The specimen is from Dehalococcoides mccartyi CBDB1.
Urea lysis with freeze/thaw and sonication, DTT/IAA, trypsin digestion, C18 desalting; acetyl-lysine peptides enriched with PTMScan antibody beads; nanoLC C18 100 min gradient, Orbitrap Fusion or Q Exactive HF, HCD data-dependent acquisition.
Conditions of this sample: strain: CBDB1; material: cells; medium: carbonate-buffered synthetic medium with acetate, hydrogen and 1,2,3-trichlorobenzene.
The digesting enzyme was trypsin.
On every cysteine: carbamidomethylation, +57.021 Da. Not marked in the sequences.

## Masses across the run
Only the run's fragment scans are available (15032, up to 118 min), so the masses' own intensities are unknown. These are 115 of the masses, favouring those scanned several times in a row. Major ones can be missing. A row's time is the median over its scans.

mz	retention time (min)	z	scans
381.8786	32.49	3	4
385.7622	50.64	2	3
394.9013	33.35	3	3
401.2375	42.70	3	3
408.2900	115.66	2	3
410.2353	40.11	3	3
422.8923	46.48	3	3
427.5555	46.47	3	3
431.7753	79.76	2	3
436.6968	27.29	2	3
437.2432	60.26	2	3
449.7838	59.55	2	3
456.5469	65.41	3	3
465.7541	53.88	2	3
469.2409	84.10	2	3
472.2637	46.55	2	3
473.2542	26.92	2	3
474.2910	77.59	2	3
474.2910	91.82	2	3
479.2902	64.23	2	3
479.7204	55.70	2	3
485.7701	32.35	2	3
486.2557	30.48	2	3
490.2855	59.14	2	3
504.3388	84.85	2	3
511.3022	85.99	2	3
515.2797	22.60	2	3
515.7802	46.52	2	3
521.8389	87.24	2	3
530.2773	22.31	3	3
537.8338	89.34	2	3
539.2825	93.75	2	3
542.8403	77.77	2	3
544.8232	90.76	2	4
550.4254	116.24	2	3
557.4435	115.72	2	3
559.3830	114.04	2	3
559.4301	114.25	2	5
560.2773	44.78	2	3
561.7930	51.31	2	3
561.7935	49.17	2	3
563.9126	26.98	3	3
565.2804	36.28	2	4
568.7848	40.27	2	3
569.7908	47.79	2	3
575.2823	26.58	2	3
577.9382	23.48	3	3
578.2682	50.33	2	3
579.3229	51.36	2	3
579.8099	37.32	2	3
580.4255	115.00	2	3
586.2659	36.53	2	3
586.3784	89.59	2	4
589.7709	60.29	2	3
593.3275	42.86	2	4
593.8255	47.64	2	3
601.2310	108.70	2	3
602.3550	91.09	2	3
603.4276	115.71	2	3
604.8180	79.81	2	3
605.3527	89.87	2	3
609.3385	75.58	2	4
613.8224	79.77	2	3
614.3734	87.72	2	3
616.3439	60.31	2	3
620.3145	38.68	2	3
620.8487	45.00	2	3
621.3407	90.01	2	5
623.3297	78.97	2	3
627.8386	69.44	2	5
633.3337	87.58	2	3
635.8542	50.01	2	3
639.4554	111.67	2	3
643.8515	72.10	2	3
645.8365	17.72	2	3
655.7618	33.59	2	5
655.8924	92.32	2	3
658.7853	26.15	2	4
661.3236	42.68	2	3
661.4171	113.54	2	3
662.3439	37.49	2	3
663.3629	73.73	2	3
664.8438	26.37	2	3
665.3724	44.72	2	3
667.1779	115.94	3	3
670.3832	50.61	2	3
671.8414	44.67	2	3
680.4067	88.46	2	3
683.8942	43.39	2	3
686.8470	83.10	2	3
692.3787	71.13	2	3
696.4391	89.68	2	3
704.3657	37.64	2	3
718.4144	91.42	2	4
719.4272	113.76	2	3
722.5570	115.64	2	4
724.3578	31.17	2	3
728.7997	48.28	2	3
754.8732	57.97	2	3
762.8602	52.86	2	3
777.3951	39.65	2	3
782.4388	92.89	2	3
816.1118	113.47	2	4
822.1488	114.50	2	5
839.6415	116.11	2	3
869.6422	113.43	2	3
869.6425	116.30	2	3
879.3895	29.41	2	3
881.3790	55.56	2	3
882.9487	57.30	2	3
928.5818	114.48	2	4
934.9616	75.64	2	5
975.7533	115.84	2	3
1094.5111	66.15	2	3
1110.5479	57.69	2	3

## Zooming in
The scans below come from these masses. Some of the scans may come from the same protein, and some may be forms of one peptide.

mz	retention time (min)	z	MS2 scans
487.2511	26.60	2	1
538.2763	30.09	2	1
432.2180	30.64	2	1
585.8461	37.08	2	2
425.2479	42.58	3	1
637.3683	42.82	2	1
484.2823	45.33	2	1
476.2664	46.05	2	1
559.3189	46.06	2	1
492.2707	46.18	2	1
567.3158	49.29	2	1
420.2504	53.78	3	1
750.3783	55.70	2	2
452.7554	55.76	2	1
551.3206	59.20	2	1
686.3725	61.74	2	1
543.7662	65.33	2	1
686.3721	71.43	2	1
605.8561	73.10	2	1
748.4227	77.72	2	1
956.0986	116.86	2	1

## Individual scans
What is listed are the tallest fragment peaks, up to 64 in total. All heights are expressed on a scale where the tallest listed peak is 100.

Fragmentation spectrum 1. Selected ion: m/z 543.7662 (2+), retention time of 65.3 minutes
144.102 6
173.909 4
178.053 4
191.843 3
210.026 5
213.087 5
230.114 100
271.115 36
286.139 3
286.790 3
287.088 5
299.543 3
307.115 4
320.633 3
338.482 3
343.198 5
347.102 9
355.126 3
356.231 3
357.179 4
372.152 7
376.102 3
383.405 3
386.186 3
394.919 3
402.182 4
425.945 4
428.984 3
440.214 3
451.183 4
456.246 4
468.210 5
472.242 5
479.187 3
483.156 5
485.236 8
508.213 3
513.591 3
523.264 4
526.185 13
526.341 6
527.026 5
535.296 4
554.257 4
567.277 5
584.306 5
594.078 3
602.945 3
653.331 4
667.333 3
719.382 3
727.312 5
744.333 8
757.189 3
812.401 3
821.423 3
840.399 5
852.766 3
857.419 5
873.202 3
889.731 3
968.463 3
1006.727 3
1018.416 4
Likeliest peptide: QNELVCLPN
ID confidence: very strong, 99%
Fragment assignments:
230.114 y_2
343.198 y_3
372.152 b_3
485.236 b_4
584.306 b_5
744.333 b_6
857.419 b_7
213.087 y_2-NH3
355.126 b_3-NH3
468.210 b_4-NH3
567.277 b_5-NH3
727.312 b_6-NH3
840.399 b_7-NH3
357.179 int(NEL)
456.246 int(NELV)

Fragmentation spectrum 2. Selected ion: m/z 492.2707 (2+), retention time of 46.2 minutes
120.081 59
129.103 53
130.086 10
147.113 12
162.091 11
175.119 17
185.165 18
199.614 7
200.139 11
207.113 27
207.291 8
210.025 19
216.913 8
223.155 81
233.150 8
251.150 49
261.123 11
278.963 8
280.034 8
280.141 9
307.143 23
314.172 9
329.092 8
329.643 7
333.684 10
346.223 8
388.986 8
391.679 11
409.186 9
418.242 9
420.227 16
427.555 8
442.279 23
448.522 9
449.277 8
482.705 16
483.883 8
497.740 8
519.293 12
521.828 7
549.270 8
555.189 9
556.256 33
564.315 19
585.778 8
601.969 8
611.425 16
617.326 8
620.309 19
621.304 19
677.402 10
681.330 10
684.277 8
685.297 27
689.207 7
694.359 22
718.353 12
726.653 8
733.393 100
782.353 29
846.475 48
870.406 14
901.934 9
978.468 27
Likeliest peptide: HILAELCK
ID confidence: very strong, 99%
Fragment assignments:
147.113 y_1
307.143 y_2
420.227 y_3
549.270 y_4
620.309 y_5
733.393 y_6
846.475 y_7
251.150 b_2
564.315 b_5
677.402 b_6
129.103 y_1-H2O
130.086 y_1-NH3
346.223 b_3-H2O
223.155 a_2
314.172 int(LAE)
Likely interfering peptide: FSAKPYPEFM(ox)SR/3 at m/z 492.57, with y_1 175.119, y_3 409.186, y_4 556.256, y_5 685.297, b_6 694.359, y_6 782.353

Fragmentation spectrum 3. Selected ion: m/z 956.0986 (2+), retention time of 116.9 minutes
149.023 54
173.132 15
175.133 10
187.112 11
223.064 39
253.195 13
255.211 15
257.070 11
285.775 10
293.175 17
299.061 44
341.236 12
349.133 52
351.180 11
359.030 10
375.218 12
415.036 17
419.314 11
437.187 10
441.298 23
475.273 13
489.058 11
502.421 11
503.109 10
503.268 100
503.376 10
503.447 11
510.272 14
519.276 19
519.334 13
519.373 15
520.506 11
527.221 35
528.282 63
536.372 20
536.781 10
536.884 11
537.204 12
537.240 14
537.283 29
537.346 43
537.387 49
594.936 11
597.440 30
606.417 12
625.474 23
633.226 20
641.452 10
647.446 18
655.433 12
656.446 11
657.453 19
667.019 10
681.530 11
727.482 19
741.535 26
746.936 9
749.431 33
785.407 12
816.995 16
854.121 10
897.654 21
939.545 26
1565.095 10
Likeliest peptide: unknown

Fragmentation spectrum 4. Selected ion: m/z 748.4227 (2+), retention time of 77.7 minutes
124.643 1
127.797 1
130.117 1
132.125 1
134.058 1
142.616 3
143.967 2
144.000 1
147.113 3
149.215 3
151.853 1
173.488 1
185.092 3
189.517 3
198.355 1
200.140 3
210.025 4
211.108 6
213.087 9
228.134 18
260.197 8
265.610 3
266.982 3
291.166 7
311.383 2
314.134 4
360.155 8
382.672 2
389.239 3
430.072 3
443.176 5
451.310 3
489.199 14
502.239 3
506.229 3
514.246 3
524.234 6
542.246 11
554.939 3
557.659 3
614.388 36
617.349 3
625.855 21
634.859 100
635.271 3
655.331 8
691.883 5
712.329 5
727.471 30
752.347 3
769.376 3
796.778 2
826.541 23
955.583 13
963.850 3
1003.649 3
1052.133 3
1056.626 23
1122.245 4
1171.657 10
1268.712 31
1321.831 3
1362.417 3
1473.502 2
Likeliest peptide: LNPDTEVLPLIGSK
ID confidence: very strong, 99%
Fragment assignments:
147.113 y_1
291.166 y_3
614.388 y_6
727.471 y_7
826.541 y_8
955.583 y_9
1056.626 y_10
1171.657 y_11
1268.712 y_12
634.859 y_12++
691.883 y_13++
228.134 b_2
769.376 b_7
625.855 y_12-H2O++
211.108 b_2-NH3
524.234 b_5-NH3
752.347 b_7-NH3
200.140 a_2
185.092 int(PD-CO)
213.087 int(PD)
314.134 int(PDT)
443.176 int(PDTE)
542.246 int(PDTEV)
655.331 int(PDTEVL)

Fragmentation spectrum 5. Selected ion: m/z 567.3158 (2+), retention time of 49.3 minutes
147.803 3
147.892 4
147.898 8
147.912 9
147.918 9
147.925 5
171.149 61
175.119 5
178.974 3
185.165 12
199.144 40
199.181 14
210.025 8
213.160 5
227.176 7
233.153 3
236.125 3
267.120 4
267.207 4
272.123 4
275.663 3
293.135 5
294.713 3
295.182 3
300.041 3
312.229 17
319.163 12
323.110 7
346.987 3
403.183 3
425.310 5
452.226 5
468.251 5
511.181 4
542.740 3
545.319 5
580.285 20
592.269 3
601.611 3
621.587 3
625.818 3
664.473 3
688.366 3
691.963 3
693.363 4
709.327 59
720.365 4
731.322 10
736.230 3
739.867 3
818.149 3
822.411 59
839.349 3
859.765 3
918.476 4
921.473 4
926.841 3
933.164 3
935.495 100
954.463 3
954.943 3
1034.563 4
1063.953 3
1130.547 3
Likeliest peptide: VVLLEQNYR
ID confidence: strong, 90%
Fragment assignments:
175.119 y_1
452.226 y_3
580.285 y_4
709.327 y_5
822.411 y_6
935.495 y_7
468.251 y_7++
1034.563 y_8
199.144 b_2
312.229 b_3
425.310 b_4
918.476 y_7-NH3
171.149 a_2
185.165 int(VL-CO)
199.181 int(LL-CO)
213.160 int(VL)
227.176 int(LL)

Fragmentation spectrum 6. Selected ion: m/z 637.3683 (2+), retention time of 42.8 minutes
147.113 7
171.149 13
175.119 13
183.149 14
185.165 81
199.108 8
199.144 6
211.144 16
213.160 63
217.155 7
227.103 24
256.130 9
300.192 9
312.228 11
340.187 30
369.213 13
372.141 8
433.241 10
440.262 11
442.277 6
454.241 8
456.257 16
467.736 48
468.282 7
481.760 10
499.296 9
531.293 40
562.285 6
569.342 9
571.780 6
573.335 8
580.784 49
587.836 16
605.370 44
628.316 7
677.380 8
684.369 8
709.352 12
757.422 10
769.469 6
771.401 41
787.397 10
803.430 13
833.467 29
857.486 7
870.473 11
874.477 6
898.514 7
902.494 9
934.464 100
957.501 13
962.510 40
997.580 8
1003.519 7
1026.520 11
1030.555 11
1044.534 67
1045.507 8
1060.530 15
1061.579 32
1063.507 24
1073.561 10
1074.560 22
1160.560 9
Likeliest peptide: VLVEGVNM(ox)IKR
ID confidence: very strong, 99%
Fragment assignments:
175.119 y_1
677.380 y_5
833.467 y_7
962.510 y_8
481.760 y_8++
1061.579 y_9
531.293 y_9++
587.836 y_10++
213.160 b_2
312.228 b_3
769.469 y_7-CH4SO
898.514 y_8-CH4SO
997.580 y_9-CH4SO
499.296 y_9-CH4SO++
185.165 a_2
605.370 prec-CH4SO++

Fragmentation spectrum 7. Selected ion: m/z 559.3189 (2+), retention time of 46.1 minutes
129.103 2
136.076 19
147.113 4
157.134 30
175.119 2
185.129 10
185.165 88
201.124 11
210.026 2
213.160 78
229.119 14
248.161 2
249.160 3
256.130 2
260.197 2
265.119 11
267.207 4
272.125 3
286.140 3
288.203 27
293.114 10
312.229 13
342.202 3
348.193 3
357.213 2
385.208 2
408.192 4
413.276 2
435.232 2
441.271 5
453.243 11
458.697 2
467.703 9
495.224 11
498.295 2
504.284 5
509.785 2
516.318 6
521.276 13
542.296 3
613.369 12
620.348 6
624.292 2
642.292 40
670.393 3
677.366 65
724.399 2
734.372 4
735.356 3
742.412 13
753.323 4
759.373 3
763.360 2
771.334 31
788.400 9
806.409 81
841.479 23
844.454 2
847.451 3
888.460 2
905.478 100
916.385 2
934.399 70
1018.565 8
Compared with scan 6, the neutral mass is about 156.10 Da lighter. Shared peaks include scan 6's b_2 and b_3. Shifted by that mass, divided by the ion's charge: that scan's y_5 to 521.276 (y_4 here), y_7 to 677.366 (y_6 here), y_8 to 806.409 (y_7 here), y_9 to 905.478 (y_8 here), y_9++ to 453.243 (y_8++ here).
Likeliest peptide: VLVEGVNM(ox)IK
ID confidence: very strong, 99%
Fragment assignments:
147.113 y_1
260.197 y_2
521.276 y_4
620.348 y_5
677.366 y_6
806.409 y_7
905.478 y_8
453.243 y_8++
1018.565 y_9
509.785 y_9++
213.160 b_2
312.229 b_3
441.271 b_4
498.295 b_5
129.103 y_1-H2O
613.369 y_6-CH4SO
742.412 y_7-CH4SO
788.400 y_7-H2O
841.479 y_8-CH4SO
888.460 y_8-NH3
185.165 a_2
413.276 a_4
201.124 int(VE-CO)
229.119 int(VE)
286.140 int(VEG)
342.202 int(LVE)
385.208 int(VEGV)
Likely interfering peptide: ALYEFSCTK/2 at m/z 559.76, with b_2 185.129, y_2 248.161, b_3 348.193, y_3 408.192, y_4 495.224, y_5 642.292, y_6 771.334, y_7 934.399

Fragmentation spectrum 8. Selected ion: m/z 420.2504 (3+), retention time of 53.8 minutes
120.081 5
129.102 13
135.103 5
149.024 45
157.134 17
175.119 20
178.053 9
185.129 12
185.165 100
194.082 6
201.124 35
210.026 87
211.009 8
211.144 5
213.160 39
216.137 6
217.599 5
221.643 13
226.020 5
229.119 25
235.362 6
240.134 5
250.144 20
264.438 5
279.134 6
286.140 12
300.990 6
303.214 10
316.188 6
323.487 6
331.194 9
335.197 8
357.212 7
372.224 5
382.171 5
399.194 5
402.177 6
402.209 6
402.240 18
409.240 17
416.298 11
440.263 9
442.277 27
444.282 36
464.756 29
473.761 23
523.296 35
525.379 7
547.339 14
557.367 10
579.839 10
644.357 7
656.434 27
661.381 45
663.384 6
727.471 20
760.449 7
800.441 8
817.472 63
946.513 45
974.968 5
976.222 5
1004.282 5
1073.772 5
Likeliest peptide: VLVEGVNMIKR isolated at M+1
ID confidence: very strong, 99%
Fragment assignments:
175.119 y_1
303.214 y_2
416.298 y_3
547.339 y_4
661.381 y_5
331.194 y_5++
760.449 y_6
817.472 y_7
409.240 y_7++
946.513 y_8
473.761 y_8++
523.296 y_9++
579.839 y_10++
213.160 b_2
644.357 y_5-NH3
800.441 y_7-NH3
464.756 y_8-H2O++
185.165 a_2
201.124 int(VE-CO)
229.119 int(VE)
286.140 int(VEG)

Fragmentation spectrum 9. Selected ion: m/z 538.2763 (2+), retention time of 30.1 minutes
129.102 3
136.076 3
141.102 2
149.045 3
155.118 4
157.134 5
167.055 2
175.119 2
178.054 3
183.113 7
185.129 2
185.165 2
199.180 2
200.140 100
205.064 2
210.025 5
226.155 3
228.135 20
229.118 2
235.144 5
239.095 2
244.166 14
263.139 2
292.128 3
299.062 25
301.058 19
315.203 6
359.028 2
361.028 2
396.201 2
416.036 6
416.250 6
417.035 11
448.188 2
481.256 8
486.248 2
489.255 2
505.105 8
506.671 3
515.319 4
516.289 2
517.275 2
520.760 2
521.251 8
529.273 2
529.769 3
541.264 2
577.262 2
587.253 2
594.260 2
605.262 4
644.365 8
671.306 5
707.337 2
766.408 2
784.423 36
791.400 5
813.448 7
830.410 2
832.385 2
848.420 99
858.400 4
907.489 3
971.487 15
Likeliest peptide: NIGM(ox)EVTAPK
ID confidence: very strong, 99%
Fragment assignments:
244.166 y_2
315.203 y_3
416.250 y_4
515.319 y_5
644.365 y_6
791.400 y_7
396.201 y_7++
848.420 y_8
481.256 y_9++
228.135 b_2
832.385 b_8
129.102 y_1-H2O
226.155 y_2-H2O
784.423 y_8-CH4SO
830.410 y_8-H2O
200.140 a_2
529.273 prec-H2O++
529.769 prec-NH3++
205.064 int(GM(ox))
229.118 int(EV)

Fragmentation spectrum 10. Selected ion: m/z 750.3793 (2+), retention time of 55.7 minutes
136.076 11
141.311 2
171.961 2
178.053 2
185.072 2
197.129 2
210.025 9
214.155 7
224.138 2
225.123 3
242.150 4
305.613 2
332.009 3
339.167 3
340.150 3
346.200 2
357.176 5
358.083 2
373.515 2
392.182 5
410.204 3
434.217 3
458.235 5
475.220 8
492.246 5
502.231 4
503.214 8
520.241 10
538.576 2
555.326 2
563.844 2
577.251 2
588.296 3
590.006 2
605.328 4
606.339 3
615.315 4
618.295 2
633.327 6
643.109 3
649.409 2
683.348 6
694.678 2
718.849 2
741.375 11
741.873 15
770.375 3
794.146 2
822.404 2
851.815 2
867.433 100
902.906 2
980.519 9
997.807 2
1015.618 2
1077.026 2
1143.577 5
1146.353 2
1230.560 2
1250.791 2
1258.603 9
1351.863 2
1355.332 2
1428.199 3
Likeliest peptide: QLDYLPSPQPGER
ID confidence: very strong, 99%
Fragment assignments:
458.235 y_4
683.348 y_6
770.375 y_7
867.433 y_8
434.217 y_8++
980.519 y_9
1143.577 y_10
1258.603 y_11
242.150 b_2
357.176 b_3
520.241 b_4
633.327 b_5
224.138 b_2-H2O
225.123 b_2-NH3
339.167 b_3-H2O
340.150 b_3-NH3
502.231 b_4-H2O
503.214 b_4-NH3
615.315 b_5-H2O
214.155 a_2
492.246 a_4
605.328 a_5
741.375 prec-H2O++
741.873 prec-NH3++
392.182 int(LDY)
410.204 int(PSPQ)
136.076 Y immonium

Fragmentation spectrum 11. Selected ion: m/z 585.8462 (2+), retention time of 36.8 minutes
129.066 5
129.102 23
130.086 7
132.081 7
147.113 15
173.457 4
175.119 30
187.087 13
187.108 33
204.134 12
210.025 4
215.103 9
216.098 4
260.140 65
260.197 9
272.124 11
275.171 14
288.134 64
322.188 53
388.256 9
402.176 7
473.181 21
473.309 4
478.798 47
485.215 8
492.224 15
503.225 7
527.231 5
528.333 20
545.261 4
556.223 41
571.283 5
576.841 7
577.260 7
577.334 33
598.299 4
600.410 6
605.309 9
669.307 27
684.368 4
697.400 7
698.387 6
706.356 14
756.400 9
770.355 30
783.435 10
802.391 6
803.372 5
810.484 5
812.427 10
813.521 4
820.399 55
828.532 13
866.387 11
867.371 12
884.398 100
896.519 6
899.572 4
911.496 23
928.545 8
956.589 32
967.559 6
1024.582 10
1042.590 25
Likeliest peptide: KNDNVLVIAGK
ID confidence: very strong, 99%
Fragment assignments:
147.113 y_1
204.134 y_2
275.171 y_3
388.256 y_4
600.410 y_6
813.521 y_8
928.545 y_9
1042.590 y_10
571.283 b_5
684.368 b_6
783.435 b_7
896.519 b_8
967.559 b_9
1024.582 b_10
129.102 y_1-H2O
130.086 y_1-NH3
187.108 y_2-NH3
576.841 prec-H2O++
577.334 prec-NH3++
Likely interfering peptide: DVGANKINVIK/2 at m/z 585.85, with b_2 215.103, y_2 260.197, b_3 272.124, y_4 473.309, b_7 698.387, b_8 812.427, y_7 828.532, y_8 899.572, b_9 911.496, y_9 956.589

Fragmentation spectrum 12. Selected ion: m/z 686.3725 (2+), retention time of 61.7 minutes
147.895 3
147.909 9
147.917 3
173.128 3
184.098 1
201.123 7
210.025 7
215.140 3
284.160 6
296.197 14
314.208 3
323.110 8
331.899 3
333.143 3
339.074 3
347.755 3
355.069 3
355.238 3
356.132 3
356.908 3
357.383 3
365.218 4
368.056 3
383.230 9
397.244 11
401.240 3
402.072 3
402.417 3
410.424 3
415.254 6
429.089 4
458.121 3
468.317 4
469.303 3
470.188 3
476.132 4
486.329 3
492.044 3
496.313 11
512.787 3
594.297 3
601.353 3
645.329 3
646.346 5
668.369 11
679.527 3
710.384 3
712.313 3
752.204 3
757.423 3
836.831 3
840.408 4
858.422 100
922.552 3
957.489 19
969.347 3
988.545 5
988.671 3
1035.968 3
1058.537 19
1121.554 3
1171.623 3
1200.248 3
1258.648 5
Likeliest peptide: LSLTVPDEQIEK
ID confidence: weak, 50%
Other contenders: LSLTVPDEQLEK (weak, 50%)
These differ only by I and L, which have the same mass.
Fragment assignments, taking the likeliest candidate:
646.346 y_5
858.422 y_7
957.489 y_8
1058.537 y_9
1171.623 y_10
1258.648 y_11
201.123 b_2
314.208 b_3
415.254 b_4
840.408 y_7-H2O
296.197 b_3-H2O
397.244 b_4-H2O
496.313 b_5-H2O
173.128 a_2
215.140 int(LT)
401.240 int(SLTV)
470.188 int(PDEQ)
712.313 int(PDEQIE)

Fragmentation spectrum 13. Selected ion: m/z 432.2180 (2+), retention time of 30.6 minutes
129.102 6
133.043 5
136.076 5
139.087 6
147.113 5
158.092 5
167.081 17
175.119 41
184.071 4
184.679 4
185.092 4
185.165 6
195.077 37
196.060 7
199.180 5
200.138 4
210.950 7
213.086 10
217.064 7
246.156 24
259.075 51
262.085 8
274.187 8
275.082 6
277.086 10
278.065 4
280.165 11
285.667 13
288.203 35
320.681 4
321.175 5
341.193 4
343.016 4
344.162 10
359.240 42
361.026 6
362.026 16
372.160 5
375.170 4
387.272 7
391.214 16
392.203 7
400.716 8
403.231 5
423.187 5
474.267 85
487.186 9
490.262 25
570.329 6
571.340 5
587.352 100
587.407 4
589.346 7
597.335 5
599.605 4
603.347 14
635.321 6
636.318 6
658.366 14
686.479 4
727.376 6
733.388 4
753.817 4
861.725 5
Likeliest peptide: EM(ox)IDLAR
ID confidence: strong, 95%
Fragment assignments:
175.119 y_1
246.156 y_2
359.240 y_3
474.267 y_4
587.352 y_5
277.086 b_2
158.092 y_1-NH3
570.329 y_5-NH3
285.667 y_5-NH3++
213.086 b_2-CH4SO
259.075 b_2-H2O
372.160 b_3-H2O
487.186 b_4-H2O
Likely interfering peptide: M(ox)NISDIR/2 at m/z 432.72, with b_2 262.085, y_2 288.203, b_3 375.170, y_3 403.231, y_4 490.262, y_5 603.347

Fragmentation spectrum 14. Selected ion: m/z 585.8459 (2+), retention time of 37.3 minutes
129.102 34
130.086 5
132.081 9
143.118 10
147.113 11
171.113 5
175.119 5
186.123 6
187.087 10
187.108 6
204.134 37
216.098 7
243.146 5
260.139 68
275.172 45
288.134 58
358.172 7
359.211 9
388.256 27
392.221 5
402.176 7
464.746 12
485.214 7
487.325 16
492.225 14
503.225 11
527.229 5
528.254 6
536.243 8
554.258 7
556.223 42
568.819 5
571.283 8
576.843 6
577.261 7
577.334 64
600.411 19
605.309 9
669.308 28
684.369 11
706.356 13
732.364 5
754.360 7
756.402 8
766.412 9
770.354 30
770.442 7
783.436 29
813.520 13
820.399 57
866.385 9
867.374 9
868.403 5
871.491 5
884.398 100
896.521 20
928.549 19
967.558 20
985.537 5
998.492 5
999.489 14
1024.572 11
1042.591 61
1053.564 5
Same precursor as scan 11. Recurring here: that scan's y_1, y_2, y_3, y_4, y_6, y_8, y_9 and y_10.
Likeliest peptide: KNDNVLVIAGK
ID confidence: very strong, 99%
Fragment assignments:
147.113 y_1
204.134 y_2
275.172 y_3
388.256 y_4
487.325 y_5
600.411 y_6
813.520 y_8
928.549 y_9
1042.591 y_10
243.146 b_2
358.172 b_3
571.283 b_5
684.369 b_6
783.436 b_7
392.221 b_7++
896.521 b_8
967.558 b_9
1024.572 b_10
129.102 y_1-H2O
130.086 y_1-NH3
186.123 y_2-H2O
187.108 y_2-NH3
554.258 b_5-NH3
766.412 b_7-NH3
576.843 prec-H2O++
577.334 prec-NH3++
Likely interfering peptide: TWNTISM(ox)M(ox)R/2 at m/z 586.27, with y_1 175.119, b_2 288.134, b_3 402.176, b_4 503.225, y_4 556.223, y_5 669.308, y_6 770.354, y_7 884.398

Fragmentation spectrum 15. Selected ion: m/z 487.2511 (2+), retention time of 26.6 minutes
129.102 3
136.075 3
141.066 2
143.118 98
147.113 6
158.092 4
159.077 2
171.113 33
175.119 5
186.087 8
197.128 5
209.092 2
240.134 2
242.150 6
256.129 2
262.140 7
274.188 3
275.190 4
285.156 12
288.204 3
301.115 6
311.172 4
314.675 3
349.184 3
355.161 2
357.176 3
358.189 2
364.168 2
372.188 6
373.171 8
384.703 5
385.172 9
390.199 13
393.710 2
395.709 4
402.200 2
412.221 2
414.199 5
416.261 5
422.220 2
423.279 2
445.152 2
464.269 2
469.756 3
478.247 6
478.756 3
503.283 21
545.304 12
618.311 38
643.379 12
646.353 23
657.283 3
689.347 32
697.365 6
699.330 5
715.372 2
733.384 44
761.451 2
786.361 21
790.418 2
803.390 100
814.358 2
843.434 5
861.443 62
Likeliest peptide: GINADIQDK
ID confidence: very strong, 99%
Fragment assignments:
147.113 y_1
262.140 y_2
390.199 y_3
503.283 y_4
618.311 y_5
689.347 y_6
803.390 y_7
402.200 y_7++
171.113 b_2
285.156 b_3
129.102 y_1-H2O
372.188 y_3-H2O
373.171 y_3-NH3
786.361 y_7-NH3
143.118 a_2
478.247 prec-H2O++
158.092 int(NA-CO)
186.087 int(NA)
301.115 int(NAD)
357.176 int(DIQ)
414.199 int(INAD)
Likely interfering peptide: LGASTEQLR/2 at m/z 487.77, with y_1 175.119, b_3 242.150, y_2 288.204, y_3 416.261, y_4 545.304, y_5 646.353, y_6 733.384, y_8 861.443

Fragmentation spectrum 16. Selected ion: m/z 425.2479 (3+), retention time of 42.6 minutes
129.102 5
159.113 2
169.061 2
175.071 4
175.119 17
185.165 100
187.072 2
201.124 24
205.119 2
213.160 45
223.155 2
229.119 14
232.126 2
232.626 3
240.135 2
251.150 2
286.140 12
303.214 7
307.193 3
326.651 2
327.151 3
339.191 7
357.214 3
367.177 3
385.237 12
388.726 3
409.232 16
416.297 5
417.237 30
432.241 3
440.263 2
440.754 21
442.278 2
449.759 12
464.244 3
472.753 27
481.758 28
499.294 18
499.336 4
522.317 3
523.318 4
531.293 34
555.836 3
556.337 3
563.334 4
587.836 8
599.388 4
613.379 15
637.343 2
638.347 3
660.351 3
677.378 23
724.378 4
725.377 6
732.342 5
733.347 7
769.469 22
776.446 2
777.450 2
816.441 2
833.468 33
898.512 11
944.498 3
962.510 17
Same neutral mass as scan 6, at another charge and at about the same time. Shared peaks include that scan's b_2, y_1, y_5, y_7, y_8, y_8++, y_9++ and y_10++.
Likeliest peptide: VLVEGVNM(ox)IKR
ID confidence: very strong, 99%
Fragment assignments:
175.119 y_1
303.214 y_2
416.297 y_3
563.334 y_4
677.378 y_5
339.191 y_5++
776.446 y_6
388.726 y_6++
833.468 y_7
417.237 y_7++
962.510 y_8
481.758 y_8++
531.293 y_9++
587.836 y_10++
213.160 b_2
499.336 y_4-CH4SO
613.379 y_5-CH4SO
660.351 y_5-NH3
307.193 y_5-CH4SO++
769.469 y_7-CH4SO
816.441 y_7-NH3
385.237 y_7-CH4SO++
898.512 y_8-CH4SO
944.498 y_8-H2O
449.759 y_8-CH4SO++
472.753 y_8-H2O++
499.294 y_9-CH4SO++
555.836 y_10-CH4SO++
185.165 a_2
169.061 int(EG-H2O)
187.072 int(EG)
201.124 int(VE-CO)
229.119 int(VE)
286.140 int(VEG)
556.337 y_10-CH4SO++ 13C
777.450 y_6 13C

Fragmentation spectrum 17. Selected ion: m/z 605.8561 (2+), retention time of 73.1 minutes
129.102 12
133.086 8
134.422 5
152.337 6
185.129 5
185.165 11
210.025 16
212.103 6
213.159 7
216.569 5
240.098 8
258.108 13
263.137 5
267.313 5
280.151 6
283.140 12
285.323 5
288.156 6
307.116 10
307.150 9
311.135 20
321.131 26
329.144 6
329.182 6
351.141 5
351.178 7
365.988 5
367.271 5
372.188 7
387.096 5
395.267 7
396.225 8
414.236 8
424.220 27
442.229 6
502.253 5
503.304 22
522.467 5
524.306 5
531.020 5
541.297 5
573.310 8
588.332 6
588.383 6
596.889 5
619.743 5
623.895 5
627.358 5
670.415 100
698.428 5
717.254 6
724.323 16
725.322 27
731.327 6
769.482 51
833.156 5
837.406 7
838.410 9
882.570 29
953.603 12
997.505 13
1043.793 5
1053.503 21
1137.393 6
Likeliest peptide: EGAALVPALLEK
ID confidence: strong, 90%
Fragment assignments:
670.415 y_6
769.482 y_7
882.570 y_8
953.603 y_9
258.108 b_3
329.144 b_4
442.229 b_5
541.297 b_6
129.102 y_1-H2O
240.098 b_3-H2O
311.135 b_4-H2O
424.220 b_5-H2O
414.236 a_5
395.267 int(PALL)
524.306 int(PALLE)

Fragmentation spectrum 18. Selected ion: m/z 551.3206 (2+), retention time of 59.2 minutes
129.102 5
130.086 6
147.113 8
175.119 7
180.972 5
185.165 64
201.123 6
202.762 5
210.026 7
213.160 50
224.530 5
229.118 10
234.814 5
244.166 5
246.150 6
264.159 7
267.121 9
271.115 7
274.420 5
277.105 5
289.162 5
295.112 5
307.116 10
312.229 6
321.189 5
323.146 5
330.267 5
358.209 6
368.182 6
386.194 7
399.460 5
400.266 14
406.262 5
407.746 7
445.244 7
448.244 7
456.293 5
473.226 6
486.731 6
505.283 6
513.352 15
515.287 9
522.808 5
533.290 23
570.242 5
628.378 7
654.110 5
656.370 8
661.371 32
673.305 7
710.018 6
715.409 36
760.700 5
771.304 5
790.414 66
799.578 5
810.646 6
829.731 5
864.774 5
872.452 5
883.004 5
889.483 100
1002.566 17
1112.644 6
Compared with scan 7, this peptide measures about 16.00 Da lighter. Recurring here: scan 7's b_2, b_3 and y_1. Moved by the same mass, divided by the ion's charge: scan 7's y_4 to 505.283, y_6 to 661.371, y_7 to 790.414, y_8 to 889.483, y_8++ to 445.244.
Likeliest peptide: VLVEGVNMIK
ID confidence: very strong, 99%
Fragment assignments:
147.113 y_1
505.283 y_4
661.371 y_6
790.414 y_7
889.483 y_8
445.244 y_8++
1002.566 y_9
213.160 b_2
312.229 b_3
129.102 y_1-H2O
130.086 y_1-NH3
872.452 y_8-NH3
185.165 a_2
201.123 int(VE-CO)
229.118 int(VE)

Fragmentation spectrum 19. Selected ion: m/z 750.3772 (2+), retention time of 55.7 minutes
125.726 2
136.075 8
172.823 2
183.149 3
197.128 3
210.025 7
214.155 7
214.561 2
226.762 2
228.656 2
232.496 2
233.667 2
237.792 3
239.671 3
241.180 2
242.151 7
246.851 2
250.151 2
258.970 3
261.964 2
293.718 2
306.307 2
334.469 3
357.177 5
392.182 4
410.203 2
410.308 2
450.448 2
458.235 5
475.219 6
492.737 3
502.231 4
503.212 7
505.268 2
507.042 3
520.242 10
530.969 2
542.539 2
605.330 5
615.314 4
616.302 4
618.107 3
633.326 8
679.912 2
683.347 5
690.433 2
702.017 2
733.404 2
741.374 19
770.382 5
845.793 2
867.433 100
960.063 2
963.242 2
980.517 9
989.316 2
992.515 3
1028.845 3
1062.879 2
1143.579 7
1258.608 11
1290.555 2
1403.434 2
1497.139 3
The same precursor as scan 10 and at about the same time. Recurring here: scan 10's b_5, y_4, y_6, y_7, y_8, y_9, y_10 and y_11.
Likeliest peptide: QLDYLPSPQPGER
ID confidence: very strong, 99%
Fragment assignments:
458.235 y_4
683.347 y_6
770.382 y_7
867.433 y_8
980.517 y_9
1143.579 y_10
1258.608 y_11
242.151 b_2
357.177 b_3
520.242 b_4
633.326 b_5
502.231 b_4-H2O
503.212 b_4-NH3
615.314 b_5-H2O
616.302 b_5-NH3
214.155 a_2
605.330 a_5
741.374 prec-H2O++
392.182 int(LDY)
410.203 int(PSPQ)
505.268 int(LDYL)
136.075 Y immonium

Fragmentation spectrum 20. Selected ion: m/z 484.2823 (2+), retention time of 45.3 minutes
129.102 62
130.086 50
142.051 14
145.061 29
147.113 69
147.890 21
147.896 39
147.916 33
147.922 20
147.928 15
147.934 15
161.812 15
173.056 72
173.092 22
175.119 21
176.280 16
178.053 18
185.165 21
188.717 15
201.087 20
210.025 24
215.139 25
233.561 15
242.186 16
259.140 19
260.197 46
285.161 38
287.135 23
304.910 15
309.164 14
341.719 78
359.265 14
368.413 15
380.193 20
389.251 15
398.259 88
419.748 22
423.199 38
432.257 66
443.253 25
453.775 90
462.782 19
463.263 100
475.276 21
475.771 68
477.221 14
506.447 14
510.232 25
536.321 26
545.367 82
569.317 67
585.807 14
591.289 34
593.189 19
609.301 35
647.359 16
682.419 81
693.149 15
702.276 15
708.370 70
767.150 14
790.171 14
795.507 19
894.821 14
Likeliest peptide: (carb)-EIHSVVLK
ID confidence: strong, 90%
Fragment assignments:
147.113 y_1
260.197 y_2
359.265 y_3
545.367 y_5
682.419 y_6
341.719 y_6++
795.507 y_7
398.259 y_7++
173.056 b_1
423.199 b_3
510.232 b_4
609.301 b_5
708.370 b_6
129.102 y_1-H2O
130.086 y_1-NH3
242.186 y_2-H2O
389.251 y_7-H2O++
591.289 b_5-H2O
145.061 a_1
475.276 prec-H2O++
475.771 prec-NH3++

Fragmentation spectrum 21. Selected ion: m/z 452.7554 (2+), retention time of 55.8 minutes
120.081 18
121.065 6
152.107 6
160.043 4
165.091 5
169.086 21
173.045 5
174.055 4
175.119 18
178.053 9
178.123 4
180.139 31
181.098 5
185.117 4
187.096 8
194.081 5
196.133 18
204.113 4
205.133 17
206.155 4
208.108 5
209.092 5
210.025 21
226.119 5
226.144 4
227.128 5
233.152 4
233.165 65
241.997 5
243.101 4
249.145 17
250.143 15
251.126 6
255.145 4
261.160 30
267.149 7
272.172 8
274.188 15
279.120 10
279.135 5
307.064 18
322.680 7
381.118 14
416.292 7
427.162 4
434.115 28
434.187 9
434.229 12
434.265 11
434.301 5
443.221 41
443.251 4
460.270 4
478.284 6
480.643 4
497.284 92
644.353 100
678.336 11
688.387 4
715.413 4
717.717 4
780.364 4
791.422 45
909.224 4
Likeliest peptide: IFFPQPR
ID confidence: strong, 85%
Fragment assignments:
175.119 y_1
272.172 y_2
497.284 y_4
249.145 y_4++
644.353 y_5
322.680 y_5++
791.422 y_6
261.160 b_2
255.145 y_2-NH3
233.165 a_2
226.119 int(PQ)
120.081 F immonium

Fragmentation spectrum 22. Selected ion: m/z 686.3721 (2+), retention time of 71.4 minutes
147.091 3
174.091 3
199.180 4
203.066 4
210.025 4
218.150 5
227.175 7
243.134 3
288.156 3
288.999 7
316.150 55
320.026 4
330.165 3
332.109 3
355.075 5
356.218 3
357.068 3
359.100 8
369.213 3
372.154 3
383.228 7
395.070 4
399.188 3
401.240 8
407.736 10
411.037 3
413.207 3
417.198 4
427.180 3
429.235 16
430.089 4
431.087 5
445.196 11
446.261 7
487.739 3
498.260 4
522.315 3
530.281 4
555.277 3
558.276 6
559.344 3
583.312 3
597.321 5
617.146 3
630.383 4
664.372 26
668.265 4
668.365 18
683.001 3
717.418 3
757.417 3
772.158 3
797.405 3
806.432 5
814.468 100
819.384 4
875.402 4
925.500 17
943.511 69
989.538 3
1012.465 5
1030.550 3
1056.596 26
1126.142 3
Likeliest peptide: SDLIEPSAIIDAK
ID confidence: very strong, 99%
Fragment assignments:
218.150 y_2
446.261 y_4
559.344 y_5
630.383 y_6
717.418 y_7
814.468 y_8
407.736 y_8++
943.511 y_9
1056.596 y_10
203.066 b_2
316.150 b_3
429.235 b_4
558.276 b_5
925.500 y_9-H2O
288.156 a_3
401.240 a_4
530.281 a_5
199.180 int(LI-CO)
227.175 int(LI)
243.134 int(IE)
356.218 int(LIE)
369.213 int(PSAI)
597.321 int(PSAIID)

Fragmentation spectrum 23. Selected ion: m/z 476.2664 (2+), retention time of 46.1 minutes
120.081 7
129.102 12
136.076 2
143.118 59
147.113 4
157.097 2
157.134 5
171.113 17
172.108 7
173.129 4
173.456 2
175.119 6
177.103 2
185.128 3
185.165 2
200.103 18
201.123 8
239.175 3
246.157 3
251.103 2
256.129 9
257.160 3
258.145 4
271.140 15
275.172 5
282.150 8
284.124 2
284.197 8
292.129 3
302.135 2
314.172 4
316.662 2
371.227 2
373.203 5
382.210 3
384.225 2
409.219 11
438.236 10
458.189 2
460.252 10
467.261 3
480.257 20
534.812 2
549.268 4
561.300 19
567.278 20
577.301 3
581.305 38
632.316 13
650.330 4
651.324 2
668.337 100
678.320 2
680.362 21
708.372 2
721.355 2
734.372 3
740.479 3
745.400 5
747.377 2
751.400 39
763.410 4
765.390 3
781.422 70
Likeliest peptide: GILSTAYAR
ID confidence: very strong, 99%
Fragment assignments:
175.119 y_1
246.157 y_2
409.219 y_3
480.257 y_4
581.305 y_5
668.337 y_6
781.422 y_7
171.113 b_2
284.197 b_3
371.227 b_4
282.150 y_5-H2O++
650.330 y_6-H2O
763.410 y_7-H2O
382.210 y_7-H2O++
143.118 a_2
467.261 prec-H2O++
173.129 int(LS-CO)
201.123 int(LS)
136.076 Y immonium
Likely interfering peptide: VKDYGTGFTGREV/3 at m/z 476.91, with y_4 460.252, y_5 561.300, y_6 708.372, b_7 721.355, y_7 765.390

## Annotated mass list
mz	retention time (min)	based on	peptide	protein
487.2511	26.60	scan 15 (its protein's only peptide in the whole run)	GINADIQDK	cbdbA566 (rests on one peptide)
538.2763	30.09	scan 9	NIGM(ox)EVTAPK	dapL
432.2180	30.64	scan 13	EM(ox)IDLAR	cbdbB39
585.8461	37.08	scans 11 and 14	KNDNVLVIAGK	rplX
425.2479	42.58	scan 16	VLVEGVNM(ox)IKR	rplX
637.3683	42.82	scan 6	VLVEGVNM(ox)IKR	rplX
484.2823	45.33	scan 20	(carb)-EIHSVVLK	cbdbB39
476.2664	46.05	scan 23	GILSTAYAR	argC
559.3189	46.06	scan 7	VLVEGVNM(ox)IK	rplX
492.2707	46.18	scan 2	HILAELCK	dapL
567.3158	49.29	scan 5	VVLLEQNYR	-
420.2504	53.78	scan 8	VLVEGVNMIKR isolated at M+1	rplX
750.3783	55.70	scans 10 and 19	QLDYLPSPQPGER	cbdbA213
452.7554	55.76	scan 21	IFFPQPR	cbdbA213
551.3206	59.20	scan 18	VLVEGVNMIK	rplX
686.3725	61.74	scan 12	LSLTVPDEQIEK (I or L uncertain)	dapL
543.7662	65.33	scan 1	QNELVCLPN	cbdbA213
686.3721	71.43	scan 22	SDLIEPSAIIDAK	argC
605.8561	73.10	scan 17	EGAALVPALLEK	argC
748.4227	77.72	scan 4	LNPDTEVLPLIGSK	dapL
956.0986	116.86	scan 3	unassigned	-

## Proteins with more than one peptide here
- Scans 1, 10, 19 and 21: 3 peptides of LmbE-like family protein (cbdbA213, A0A916KLM5). These scans cover residues 53-65, 203-209 and 269-277 of its 277 residues.
- Scans 2, 4, 9 and 12: 4 peptides of LL-diaminopimelate aminotransferase (dapL, Q3ZXC8). These scans cover residues 47-54, 89-102, 310-319 and 365-376 of its 388 residues.
- Scans 6, 7, 8, 11, 14, 16 and 18: 3 peptides of Large ribosomal subunit protein uL24 (rplX, Q3ZZL3). These scans cover residues 5-15 and 33-43 of its 103 residues.
- Scans 13 and 20: 2 peptides of SAV-6107-like HEPN domain-containing protein (cbdbB39, A0A916KNE4). These scans cover residues 121-135 of its 145 residues.
- Scans 17, 22 and 23: 3 peptides of N-acetyl-gamma-glutamyl-phosphate reductase (argC, Q3ZZX5). These scans cover residues 77-88, 162-174 and 238-246 of its 341 residues.